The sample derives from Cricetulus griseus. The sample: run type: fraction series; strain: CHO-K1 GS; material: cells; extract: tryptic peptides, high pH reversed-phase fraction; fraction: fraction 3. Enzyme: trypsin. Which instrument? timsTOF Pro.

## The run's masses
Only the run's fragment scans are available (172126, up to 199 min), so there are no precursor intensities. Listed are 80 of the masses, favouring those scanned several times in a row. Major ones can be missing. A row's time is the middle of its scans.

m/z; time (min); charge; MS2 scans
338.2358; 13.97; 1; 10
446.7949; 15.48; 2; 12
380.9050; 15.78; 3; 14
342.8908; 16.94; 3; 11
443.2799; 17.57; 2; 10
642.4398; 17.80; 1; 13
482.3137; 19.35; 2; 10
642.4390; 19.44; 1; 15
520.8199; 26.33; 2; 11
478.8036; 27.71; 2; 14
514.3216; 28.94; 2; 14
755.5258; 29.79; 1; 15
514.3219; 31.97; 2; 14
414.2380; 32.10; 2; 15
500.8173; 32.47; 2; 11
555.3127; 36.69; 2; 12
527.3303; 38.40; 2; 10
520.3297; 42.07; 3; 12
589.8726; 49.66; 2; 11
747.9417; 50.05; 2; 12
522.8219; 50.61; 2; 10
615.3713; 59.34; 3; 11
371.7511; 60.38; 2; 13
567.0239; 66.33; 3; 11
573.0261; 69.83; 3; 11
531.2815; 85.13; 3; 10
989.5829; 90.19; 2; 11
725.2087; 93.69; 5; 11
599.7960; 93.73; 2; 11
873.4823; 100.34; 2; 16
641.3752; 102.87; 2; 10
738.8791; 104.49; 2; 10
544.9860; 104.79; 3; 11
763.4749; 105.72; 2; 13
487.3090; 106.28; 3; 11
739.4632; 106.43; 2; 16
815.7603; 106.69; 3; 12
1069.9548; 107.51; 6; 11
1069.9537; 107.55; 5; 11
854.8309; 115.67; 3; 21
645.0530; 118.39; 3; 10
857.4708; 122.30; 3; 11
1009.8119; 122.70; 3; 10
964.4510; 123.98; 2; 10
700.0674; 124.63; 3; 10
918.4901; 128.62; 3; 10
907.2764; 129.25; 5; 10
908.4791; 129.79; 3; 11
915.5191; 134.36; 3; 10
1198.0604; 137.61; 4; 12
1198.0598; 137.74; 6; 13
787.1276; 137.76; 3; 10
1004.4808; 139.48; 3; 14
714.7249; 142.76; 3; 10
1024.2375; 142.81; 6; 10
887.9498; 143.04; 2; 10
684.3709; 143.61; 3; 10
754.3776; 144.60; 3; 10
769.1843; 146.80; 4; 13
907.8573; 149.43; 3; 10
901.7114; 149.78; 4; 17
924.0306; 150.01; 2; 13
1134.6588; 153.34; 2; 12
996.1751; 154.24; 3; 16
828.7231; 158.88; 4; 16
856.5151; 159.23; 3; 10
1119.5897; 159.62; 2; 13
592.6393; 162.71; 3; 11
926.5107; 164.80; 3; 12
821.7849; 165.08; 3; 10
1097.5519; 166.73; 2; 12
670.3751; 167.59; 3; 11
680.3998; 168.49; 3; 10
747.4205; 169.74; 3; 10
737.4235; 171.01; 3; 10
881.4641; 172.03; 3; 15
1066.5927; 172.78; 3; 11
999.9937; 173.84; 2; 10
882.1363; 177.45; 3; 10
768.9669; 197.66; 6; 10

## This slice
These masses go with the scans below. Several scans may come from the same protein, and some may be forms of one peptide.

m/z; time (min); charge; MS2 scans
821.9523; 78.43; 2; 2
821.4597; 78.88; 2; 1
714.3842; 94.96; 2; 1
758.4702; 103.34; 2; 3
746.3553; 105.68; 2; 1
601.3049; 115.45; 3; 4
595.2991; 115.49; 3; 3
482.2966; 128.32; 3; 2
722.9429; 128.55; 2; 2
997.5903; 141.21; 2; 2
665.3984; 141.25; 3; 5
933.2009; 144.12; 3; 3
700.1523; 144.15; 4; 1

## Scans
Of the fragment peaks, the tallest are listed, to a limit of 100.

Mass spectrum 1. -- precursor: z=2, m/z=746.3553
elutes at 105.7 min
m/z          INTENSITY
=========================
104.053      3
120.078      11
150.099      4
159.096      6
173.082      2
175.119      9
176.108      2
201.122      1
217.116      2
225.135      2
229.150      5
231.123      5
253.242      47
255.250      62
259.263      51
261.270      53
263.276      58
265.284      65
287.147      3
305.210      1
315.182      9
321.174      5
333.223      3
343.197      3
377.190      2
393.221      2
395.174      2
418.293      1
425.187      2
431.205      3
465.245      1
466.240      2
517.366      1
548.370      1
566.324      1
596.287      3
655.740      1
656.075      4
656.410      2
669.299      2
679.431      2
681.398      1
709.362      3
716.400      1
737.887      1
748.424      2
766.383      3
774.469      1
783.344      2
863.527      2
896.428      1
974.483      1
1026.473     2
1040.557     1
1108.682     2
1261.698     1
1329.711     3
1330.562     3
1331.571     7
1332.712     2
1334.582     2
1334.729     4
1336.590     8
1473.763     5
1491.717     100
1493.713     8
Peak identities: 175.12: y1 +R | 466.24: y4 +FSG | 783.34: y7 +GME | 896.43: y8 +L | 465.25: b1 +[+304.2071]-C[+57.0215] | 596.29: b2 +M | 709.36: b3 +L | 766.38: b4 +G | 1026.47: b6 +ME | 104.05: imm(M)
Likeliest peptide: [+304.2071]-C[+57.0215]MLGMEFSGR (fair, 75%); something unlisted (speculative, 25%)
Source protein: Fatty acid synthase (Fasn, G3GXD7), if the peptide is right

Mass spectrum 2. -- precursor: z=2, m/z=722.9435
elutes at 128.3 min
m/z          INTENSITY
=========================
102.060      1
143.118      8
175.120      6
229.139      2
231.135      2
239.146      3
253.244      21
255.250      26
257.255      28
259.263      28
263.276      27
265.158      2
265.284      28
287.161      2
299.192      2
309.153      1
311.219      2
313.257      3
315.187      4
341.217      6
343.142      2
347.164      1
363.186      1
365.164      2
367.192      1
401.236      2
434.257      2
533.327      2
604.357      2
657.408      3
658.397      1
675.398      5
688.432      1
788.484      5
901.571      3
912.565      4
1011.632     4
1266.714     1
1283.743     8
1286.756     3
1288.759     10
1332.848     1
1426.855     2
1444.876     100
Peak identities: 175.12: y1 +R | 657.41: y6 | 912.57: y9 +AAL | 1011.63: y10 +V | 434.26: b1 +[+304.2071]-E | 533.33: b2 +V | 604.36: b3 +A | 675.40: b4 +A | 788.48: b5 +L | 901.57: b6 +L | 1444.88: prec
Likeliest peptide: [+304.2071]-EVAALLQAGIR (good, 90%)
Source protein: Fatty acid synthase (Fasn, G3GXD7)

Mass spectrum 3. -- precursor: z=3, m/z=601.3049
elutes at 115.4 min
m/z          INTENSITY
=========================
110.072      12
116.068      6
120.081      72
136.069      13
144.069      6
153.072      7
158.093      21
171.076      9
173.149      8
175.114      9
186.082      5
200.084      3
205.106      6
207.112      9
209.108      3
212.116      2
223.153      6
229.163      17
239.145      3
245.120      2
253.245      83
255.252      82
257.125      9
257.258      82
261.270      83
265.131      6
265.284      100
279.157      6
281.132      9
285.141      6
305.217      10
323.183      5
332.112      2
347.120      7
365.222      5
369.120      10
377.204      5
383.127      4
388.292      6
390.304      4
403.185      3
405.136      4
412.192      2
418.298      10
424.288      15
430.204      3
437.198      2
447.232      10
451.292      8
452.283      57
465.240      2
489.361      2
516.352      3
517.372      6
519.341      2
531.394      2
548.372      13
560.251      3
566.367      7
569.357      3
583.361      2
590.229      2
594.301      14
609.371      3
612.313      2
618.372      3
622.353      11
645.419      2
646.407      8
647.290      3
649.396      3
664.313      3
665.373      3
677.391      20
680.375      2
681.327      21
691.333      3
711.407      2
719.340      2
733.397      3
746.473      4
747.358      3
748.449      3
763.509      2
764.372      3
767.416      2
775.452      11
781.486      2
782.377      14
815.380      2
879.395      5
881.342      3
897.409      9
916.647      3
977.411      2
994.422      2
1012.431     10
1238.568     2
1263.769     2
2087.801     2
Peak identities: 447.23: y4 | 594.30: y5 +F | 681.33: y6 +S | 782.38: y7 +T | 897.41: y8 +D | 1012.43: y9 +D | 452.28: b1 +[+304.2071]-F | 677.39: b3 +PQ | 158.09: y1-NH3 | 245.12: y2-NH3 | 430.20: y4-NH3 | 664.31: y6-NH3 | 764.37: y7-H2O | 879.40: y8-H2O | 994.42: y9-H2O | 424.29: a1 | 649.40: a3 | 120.08: imm(F)
Likeliest peptide: [+304.2071]-FPQLDDTSFANSR (firm, 99%)
Source protein: Fatty acid synthase (Fasn, G3GXD7)

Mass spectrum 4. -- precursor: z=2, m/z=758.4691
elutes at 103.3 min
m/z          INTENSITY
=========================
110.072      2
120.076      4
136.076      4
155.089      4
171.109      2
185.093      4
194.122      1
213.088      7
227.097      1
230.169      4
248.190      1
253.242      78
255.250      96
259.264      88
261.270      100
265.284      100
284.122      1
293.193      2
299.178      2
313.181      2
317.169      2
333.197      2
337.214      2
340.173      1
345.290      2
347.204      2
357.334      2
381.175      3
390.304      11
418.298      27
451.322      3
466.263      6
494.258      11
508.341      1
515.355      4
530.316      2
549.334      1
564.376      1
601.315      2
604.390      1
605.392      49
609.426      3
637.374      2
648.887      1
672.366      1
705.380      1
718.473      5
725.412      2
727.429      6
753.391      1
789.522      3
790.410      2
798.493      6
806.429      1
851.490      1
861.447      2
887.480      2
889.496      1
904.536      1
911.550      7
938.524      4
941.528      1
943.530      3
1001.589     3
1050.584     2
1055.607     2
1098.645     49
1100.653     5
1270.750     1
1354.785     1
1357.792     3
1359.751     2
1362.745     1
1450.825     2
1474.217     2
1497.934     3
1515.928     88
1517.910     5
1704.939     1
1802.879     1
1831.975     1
Peak identities: 451.32: y1 +K[+304.2071] | 508.34: y2 +G | 605.39: y3 +P | 718.47: y4 +I | 789.52: y5 +A | 904.54: y6 +D | 1001.59: y7 +P | 1098.65: y8 +P | 418.30: b1 +[+304.2071]-L | 515.36: b2 +P | 727.43: b4 +PD | 911.55: b6 +AI | 390.30: a1 | 1515.93: prec
Likeliest peptide: [+304.2071]-LPPDAIPGK[+304.2071] (firm, 99%)
Source protein: Fatty acid synthase (Fasn, G3GXD7)

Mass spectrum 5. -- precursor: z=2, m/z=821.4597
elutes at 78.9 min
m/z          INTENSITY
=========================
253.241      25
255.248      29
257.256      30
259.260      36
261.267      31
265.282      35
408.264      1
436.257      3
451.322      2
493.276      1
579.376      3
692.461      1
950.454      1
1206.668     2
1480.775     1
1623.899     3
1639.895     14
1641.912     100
Peak identities: 451.32: y1 +K[+304.2071] | 579.38: y2 +Q | 692.46: y3 +L | 1206.67: y9 | 436.26: b1 +[+304.2071]-M | 493.28: b2 +G | 950.45: b7 | 408.26: a1 | 1641.91: prec
Likeliest peptide: [+304.2071]-MGPGSSELQK[+304.2071] (good, 90%)
Source protein: Fatty acid synthase (Fasn, G3GXD7)

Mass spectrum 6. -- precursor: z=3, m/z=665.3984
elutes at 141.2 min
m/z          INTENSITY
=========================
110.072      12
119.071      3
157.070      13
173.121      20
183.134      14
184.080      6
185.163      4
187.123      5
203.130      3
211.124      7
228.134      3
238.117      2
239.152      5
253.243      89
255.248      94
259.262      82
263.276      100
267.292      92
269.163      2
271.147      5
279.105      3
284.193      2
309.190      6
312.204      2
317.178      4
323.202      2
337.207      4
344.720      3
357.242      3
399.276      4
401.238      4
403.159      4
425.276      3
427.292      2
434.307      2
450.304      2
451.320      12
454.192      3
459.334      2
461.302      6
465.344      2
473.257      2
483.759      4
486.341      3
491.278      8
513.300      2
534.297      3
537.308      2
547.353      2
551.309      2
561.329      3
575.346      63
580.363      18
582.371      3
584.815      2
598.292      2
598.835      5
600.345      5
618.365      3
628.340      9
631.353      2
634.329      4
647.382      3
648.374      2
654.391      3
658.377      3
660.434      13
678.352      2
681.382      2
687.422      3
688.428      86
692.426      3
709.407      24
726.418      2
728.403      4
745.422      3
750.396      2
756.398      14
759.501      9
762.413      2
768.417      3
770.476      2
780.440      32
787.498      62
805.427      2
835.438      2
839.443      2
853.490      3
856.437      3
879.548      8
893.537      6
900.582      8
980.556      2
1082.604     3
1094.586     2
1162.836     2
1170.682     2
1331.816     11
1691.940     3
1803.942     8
Peak identities: 451.32: y1 +K[+304.2071] | 580.36: y2 +E | 709.41: y3 +E | 780.44: y4 +A | 893.54: y5 +L | 980.56: y6 +S | 1094.59: y7 +N | 461.30: b2 +[+304.2071]-GV | 575.35: b3 +N | 688.43: b4 +L | 787.50: b5 +V | 900.58: b6 +L | 770.48: b5-NH3 | 547.35: a3 | 660.43: a4 | 759.50: a5
Likeliest peptide: [+304.2071]-GVNLVLNSLAEEK[+304.2071] (firm, 99%)
Source protein: Fatty acid synthase (Fasn, G3GXD7)

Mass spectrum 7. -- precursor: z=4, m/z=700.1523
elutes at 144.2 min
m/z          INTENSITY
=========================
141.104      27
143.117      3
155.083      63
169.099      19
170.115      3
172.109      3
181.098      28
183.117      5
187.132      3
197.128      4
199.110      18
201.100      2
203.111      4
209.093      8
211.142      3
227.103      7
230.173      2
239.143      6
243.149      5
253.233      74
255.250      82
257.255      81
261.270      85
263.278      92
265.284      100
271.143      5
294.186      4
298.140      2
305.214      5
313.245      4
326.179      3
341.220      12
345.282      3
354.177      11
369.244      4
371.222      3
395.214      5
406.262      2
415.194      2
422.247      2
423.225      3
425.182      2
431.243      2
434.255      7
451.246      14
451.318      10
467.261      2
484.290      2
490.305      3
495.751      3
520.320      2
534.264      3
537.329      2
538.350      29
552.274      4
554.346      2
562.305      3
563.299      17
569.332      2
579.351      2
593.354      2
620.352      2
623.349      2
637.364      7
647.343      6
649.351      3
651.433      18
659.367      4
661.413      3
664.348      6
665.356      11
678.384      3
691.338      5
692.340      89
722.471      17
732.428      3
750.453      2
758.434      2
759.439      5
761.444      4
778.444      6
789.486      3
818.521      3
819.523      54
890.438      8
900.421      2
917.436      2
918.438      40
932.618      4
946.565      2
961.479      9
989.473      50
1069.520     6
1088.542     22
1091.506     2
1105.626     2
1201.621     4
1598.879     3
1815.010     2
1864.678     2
Peak identities: 451.32: y1 +K[+304.2071] | 538.35: y2 +S | 651.43: y3 +I | 722.47: y4 +A | 819.52: y5 +P | 750.45: y12^2 | 434.26: b1 +[+304.2071]-E | 563.30: b2 +E | 692.34: b3 +E | 918.44: b5 +PE | 989.47: b6 +A | 1088.54: b7 +V | 1201.62: b8 +L | 900.42: b5-H2O | 406.26: a1 | 664.35: a3 | 890.44: a5 | 961.48: a6 | 298.14: int. PEA | 354.18: int. PGAQ | 552.27: int. PGAQPT | 305.21: cleaved tag
Likeliest peptide: [+304.2071]-EEEPEAVLPGAQPTLIPAISK[+304.2071] (firm, 99%)
Source protein: Fatty acid synthase (Fasn, G3GXD7)

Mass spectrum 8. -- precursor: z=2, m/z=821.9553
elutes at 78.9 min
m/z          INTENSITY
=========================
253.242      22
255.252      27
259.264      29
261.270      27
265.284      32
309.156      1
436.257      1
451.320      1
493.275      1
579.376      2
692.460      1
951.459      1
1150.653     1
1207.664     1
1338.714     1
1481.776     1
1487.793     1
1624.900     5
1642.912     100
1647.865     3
Peak identities: 451.32: y1 +K[+304.2071] | 579.38: y2 +Q | 692.46: y3 +L | 436.26: b1 +[+304.2071]-M | 493.28: b2 +G
Likeliest peptide: [+304.2071]-MGPGSSELQK[+304.2071] as its M+1 isotope (good, 85%); something unlisted (speculative, 15%)
Source protein: Fatty acid synthase (Fasn, G3GXD7)

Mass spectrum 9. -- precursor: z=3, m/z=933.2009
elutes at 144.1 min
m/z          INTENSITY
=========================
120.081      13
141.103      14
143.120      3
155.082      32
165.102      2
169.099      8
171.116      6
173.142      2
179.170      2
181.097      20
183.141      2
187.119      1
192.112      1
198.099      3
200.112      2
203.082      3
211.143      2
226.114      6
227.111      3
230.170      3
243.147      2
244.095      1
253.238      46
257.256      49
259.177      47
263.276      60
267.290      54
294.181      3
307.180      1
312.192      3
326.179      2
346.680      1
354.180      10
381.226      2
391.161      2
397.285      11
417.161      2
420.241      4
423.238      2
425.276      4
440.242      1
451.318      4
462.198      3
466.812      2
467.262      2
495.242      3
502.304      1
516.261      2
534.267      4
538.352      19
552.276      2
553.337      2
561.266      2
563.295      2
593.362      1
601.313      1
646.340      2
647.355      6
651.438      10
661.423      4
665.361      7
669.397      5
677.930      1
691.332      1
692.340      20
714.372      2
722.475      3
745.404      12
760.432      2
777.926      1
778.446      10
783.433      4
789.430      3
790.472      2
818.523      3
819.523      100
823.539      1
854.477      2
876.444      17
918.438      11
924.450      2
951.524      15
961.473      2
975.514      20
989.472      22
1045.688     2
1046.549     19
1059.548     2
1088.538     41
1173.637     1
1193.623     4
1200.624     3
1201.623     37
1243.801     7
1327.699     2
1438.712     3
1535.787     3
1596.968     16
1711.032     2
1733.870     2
Same neutral mass as scan 7, at another charge and at about the same time. The peaks in common include that scan's b6, b7, b8, y1, y2, y3, y4 and y5.
Peak identities: 451.32: y1 +K[+304.2071] | 538.35: y2 +S | 651.44: y3 +I | 722.48: y4 +A | 819.52: y5 +P | 466.81: y6^2 +I | 1045.69: y7 +L | 1243.80: y9 +PT | 1596.97: y13 | 563.30: b2 +[+304.2071]-EE | 692.34: b3 +E | 918.44: b5 +PE | 989.47: b6 +A | 1088.54: b7 +V | 1201.62: b8 +L | 790.47: y13-NH3^2 | 961.47: a6 | 1173.64: a8 | 294.18: int. PTL-H2O | 312.19: int. PTL | 425.28: int. PTLI | 552.28: int. PGAQPT | 593.36: int. PTLIPA
Likeliest peptide: [+304.2071]-EEEPEAVLPGAQPTLIPAISK[+304.2071] (firm, 99%)
Source protein: Fatty acid synthase (Fasn, G3GXD7)

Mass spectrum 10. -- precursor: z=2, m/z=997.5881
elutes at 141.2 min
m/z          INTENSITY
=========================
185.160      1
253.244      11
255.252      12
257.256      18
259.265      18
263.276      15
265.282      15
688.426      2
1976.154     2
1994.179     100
Peak identities: 688.43: b4 | 1994.18: prec
Likeliest peptide: [+304.2071]-GVNLVLNSLAEEK[+304.2071] (tentative, 60%); something unlisted (tentative, 40%)
Source protein: Fatty acid synthase (Fasn, G3GXD7), if the peptide is right

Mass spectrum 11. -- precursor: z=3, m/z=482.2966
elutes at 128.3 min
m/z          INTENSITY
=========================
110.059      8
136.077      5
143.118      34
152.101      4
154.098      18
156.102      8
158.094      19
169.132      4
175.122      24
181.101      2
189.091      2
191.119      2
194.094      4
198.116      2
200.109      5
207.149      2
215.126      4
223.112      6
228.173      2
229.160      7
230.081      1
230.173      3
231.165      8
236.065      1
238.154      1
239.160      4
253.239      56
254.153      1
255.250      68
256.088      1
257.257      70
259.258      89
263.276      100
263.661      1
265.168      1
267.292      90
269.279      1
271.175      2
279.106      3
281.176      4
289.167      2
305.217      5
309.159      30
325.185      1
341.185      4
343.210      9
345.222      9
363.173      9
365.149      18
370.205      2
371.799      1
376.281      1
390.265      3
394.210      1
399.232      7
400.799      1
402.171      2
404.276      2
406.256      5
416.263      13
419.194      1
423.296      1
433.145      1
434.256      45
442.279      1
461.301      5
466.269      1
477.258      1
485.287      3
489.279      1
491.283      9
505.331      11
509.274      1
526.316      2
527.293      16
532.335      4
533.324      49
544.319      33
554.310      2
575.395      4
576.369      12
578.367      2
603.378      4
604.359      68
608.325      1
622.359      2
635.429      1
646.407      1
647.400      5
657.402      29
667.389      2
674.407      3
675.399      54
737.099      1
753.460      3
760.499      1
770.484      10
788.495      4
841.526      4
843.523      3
Same neutral mass as scan 2, at another charge and at about the same time. The peaks in common include that scan's b1, b2, b3, b4, b5, y1 and y6.
Peak identities: 175.12: y1 +R | 345.22: y3 +GI | 416.26: y4 +A | 544.32: y5 +Q | 657.40: y6 +L | 770.48: y7 +L | 841.53: y8 +A | 434.26: b1 +[+304.2071]-E | 533.32: b2 +V | 604.36: b3 +A | 675.40: b4 +A | 788.50: b5 +L | 158.09: y1-NH3 | 271.18: y2-NH3 | 399.23: y4-NH3 | 527.29: y5-NH3 | 753.46: y7-NH3 | 406.26: a1 | 505.33: a2 | 576.37: a3 | 647.40: a4 | 370.21: int. LQAG
Likeliest peptide: [+304.2071]-EVAALLQAGIR (firm, 99%)
Source protein: Fatty acid synthase (Fasn, G3GXD7)

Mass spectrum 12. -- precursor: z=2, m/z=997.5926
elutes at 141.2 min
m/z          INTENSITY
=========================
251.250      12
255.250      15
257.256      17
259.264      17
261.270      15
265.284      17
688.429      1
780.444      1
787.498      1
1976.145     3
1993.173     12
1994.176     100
The same neutral mass as scan 6, at another charge and at about the same time. Shared peaks include scan 6's b4, b5 and y4.
Peak identities: 780.44: y4 | 688.43: b4 | 787.50: b5 +V | 1994.18: prec
Likeliest peptide: [+304.2071]-GVNLVLNSLAEEK[+304.2071] (good, 90%)
Source protein: Fatty acid synthase (Fasn, G3GXD7)

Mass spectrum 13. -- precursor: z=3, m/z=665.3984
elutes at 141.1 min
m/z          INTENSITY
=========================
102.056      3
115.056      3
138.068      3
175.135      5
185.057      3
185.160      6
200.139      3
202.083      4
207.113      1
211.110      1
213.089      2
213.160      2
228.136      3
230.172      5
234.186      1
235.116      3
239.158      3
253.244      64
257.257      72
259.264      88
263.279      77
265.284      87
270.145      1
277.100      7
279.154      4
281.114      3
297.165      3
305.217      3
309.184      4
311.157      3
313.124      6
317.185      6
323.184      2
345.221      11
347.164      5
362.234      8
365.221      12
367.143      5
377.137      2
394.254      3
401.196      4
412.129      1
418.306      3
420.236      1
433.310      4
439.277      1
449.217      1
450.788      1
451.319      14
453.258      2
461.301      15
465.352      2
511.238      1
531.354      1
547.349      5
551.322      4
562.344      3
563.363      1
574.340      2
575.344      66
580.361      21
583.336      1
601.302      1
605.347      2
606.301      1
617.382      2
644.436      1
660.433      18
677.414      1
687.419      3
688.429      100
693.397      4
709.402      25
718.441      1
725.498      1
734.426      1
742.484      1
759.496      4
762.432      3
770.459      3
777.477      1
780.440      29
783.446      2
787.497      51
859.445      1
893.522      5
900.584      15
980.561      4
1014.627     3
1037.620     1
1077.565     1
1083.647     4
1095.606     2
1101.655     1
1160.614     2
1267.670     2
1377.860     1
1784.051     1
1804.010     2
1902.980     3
The same precursor as scan 6 and at about the same time. The peaks in common include that scan's b5, b6, y1, y2, y3, y4, y5 and y6.
Peak identities: 451.32: y1 +K[+304.2071] | 580.36: y2 +E | 709.40: y3 +E | 780.44: y4 +A | 893.52: y5 +L | 980.56: y6 +S | 362.23: b1 +[+304.2071]-G | 461.30: b2 +V | 575.34: b3 +N | 688.43: b4 +L | 787.50: b5 +V | 900.58: b6 +L | 1014.63: b7 +N | 1101.66: b8 +S | 562.34: y2-H2O | 762.43: y4-H2O | 1077.57: y7-NH3 | 1083.65: b8-H2O | 433.31: a2 | 547.35: a3 | 660.43: a4 | 102.06: imm(E)
Likeliest peptide: [+304.2071]-GVNLVLNSLAEEK[+304.2071] (firm, 99%)
Source protein: Fatty acid synthase (Fasn, G3GXD7)

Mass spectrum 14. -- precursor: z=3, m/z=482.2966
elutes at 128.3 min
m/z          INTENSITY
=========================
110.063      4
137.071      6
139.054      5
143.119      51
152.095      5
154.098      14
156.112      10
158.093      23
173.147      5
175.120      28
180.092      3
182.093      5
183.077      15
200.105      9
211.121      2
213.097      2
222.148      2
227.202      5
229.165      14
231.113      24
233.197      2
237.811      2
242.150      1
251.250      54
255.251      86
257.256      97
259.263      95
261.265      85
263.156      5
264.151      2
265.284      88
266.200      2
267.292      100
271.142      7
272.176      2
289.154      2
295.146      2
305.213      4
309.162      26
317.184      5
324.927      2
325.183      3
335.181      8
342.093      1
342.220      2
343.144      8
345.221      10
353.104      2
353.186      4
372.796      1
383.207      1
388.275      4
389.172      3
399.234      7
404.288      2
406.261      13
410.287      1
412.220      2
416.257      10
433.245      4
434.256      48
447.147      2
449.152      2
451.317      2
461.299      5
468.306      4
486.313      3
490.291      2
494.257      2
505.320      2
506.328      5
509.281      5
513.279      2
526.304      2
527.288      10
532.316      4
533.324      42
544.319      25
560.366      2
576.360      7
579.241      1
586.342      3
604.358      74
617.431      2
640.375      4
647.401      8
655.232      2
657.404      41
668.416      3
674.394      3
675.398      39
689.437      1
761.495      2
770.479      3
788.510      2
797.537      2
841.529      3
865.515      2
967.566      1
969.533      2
Same precursor as scan 11 and at about the same time. The peaks in common include that scan's b4, y1, y3, y4, y5, y6, y7 and y8.
Peak identities: 175.12: y1 +R | 345.22: y3 +GI | 416.26: y4 +A | 544.32: y5 +Q | 657.40: y6 +L | 770.48: y7 +L | 841.53: y8 +A | 506.33: y10^2 +VA | 434.26: b1 +[+304.2071]-E | 533.32: b2 +V | 604.36: b3 +A | 675.40: b4 +A | 158.09: y1-NH3 | 399.23: y4-NH3 | 527.29: y5-NH3 | 264.15: y5-NH3^2 | 640.38: y6-NH3 | 586.34: b3-H2O | 406.26: a1 | 576.36: a3 | 647.40: a4 | 242.15: int. VAA | 305.21: cleaved tag
Likeliest peptide: [+304.2071]-EVAALLQAGIR (firm, 99%)
Source protein: Fatty acid synthase (Fasn, G3GXD7)

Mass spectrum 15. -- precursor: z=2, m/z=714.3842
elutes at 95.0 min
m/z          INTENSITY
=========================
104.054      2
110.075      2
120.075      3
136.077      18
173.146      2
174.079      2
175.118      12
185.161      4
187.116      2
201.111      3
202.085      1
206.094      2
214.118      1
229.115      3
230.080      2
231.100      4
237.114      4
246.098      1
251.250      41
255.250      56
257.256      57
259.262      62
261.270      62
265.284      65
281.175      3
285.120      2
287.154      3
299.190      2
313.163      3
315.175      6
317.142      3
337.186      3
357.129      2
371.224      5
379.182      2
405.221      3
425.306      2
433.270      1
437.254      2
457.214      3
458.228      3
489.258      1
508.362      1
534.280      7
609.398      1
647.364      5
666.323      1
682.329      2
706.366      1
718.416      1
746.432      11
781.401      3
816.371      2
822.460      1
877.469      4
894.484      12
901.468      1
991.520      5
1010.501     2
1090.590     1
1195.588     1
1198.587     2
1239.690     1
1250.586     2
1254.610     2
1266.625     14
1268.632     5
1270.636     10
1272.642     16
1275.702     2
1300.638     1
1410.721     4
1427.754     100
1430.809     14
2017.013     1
Peak identities: 175.12: y1 +R | 437.25: y3 +VY | 682.33: y5 +MN | 781.40: y6 +V | 894.48: y7 +L | 534.28: b2 +[+304.2071]-ND | 647.36: b3 +L | 746.43: b4 +V | 877.47: b5 +M | 991.52: b6 +N | 1090.59: b7 +V | 1427.75: prec | 104.05: imm(M) | 136.08: imm(Y)
Likeliest peptide: [+304.2071]-NDLVMNVYR (good, 90%)
Source protein: Fatty acid synthase (Fasn, G3GXD7)

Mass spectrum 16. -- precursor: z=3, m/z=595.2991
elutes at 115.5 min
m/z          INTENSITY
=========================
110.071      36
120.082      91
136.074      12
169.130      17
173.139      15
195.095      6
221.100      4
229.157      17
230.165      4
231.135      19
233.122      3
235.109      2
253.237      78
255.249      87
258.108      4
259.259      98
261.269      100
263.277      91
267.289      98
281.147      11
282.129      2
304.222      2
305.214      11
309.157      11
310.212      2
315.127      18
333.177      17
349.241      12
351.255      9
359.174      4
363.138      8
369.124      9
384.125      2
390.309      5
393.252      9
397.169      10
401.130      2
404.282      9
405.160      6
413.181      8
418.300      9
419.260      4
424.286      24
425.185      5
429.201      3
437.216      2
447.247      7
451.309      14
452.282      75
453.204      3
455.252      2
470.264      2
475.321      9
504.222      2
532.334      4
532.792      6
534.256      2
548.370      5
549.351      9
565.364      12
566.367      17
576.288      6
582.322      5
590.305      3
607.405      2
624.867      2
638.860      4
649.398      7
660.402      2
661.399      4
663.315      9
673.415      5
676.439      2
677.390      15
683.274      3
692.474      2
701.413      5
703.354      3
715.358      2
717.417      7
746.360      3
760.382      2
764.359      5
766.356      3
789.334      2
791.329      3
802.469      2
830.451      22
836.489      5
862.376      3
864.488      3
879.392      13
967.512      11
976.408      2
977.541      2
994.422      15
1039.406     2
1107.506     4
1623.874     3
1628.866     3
Peak identities: 576.29: y5 | 663.32: y6 +S | 764.36: y7 +T | 879.39: y8 +D | 994.42: y9 +D | 1107.51: y10 +L | 452.28: b1 +[+304.2071]-F | 677.39: b3 +PQ | 746.36: y7-H2O | 862.38: y8-NH3 | 976.41: y9-H2O | 424.29: a1 | 649.40: a3 | 120.08: imm(F) | 305.21: cleaved tag
Likeliest peptide: [+304.2071]-FPQLDDTSFANS[-18.0106]R (tentative, 40%); [+304.2071]-FPQLDDTS[-18.0106]FANSR (speculative, 15%); something unlisted (tentative, 45%)
These differ only in where the modification sits.
Source protein: Fatty acid synthase (Fasn, G3GXD7), if the peptide is right

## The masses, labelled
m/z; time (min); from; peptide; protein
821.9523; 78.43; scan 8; [+304.2071]-MGPGSSELQK[+304.2071] as its M+1 isotope; Fasn
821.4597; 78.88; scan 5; [+304.2071]-MGPGSSELQK[+304.2071]; Fasn
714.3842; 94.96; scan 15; [+304.2071]-NDLVMNVYR; Fasn
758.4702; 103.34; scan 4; [+304.2071]-LPPDAIPGK[+304.2071]; Fasn
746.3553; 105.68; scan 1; [+304.2071]-C[+57.0215]MLGMEFSGR (uncertain); Fasn, if the peptide is right
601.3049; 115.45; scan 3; [+304.2071]-FPQLDDTSFANSR; Fasn
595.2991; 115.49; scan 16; [+304.2071]-FPQLDDTSFANS[-18.0106]R (only a guess); Fasn, if the peptide is right
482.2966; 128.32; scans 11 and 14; [+304.2071]-EVAALLQAGIR; Fasn
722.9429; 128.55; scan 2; [+304.2071]-EVAALLQAGIR; Fasn
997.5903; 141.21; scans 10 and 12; [+304.2071]-GVNLVLNSLAEEK[+304.2071]; Fasn
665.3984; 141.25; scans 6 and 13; [+304.2071]-GVNLVLNSLAEEK[+304.2071]; Fasn
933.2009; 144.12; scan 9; [+304.2071]-EEEPEAVLPGAQPTLIPAISK[+304.2071]; Fasn
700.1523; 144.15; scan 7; [+304.2071]-EEEPEAVLPGAQPTLIPAISK[+304.2071]; Fasn

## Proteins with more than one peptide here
- Scans 2, 3, 4, 5, 6, 7, 8, 9, 11, 12, 13, 14 and 15: 7 peptides of Fatty acid synthase (Fasn, G3GXD7). These scans cover residues 1478-1487, 1491-1499, 1575-1583, 1704-1716, 1732-1744, 1801-1811 and 1850-1870 of its 2503 residues. Scans 1, 10 and 16 may belong here too.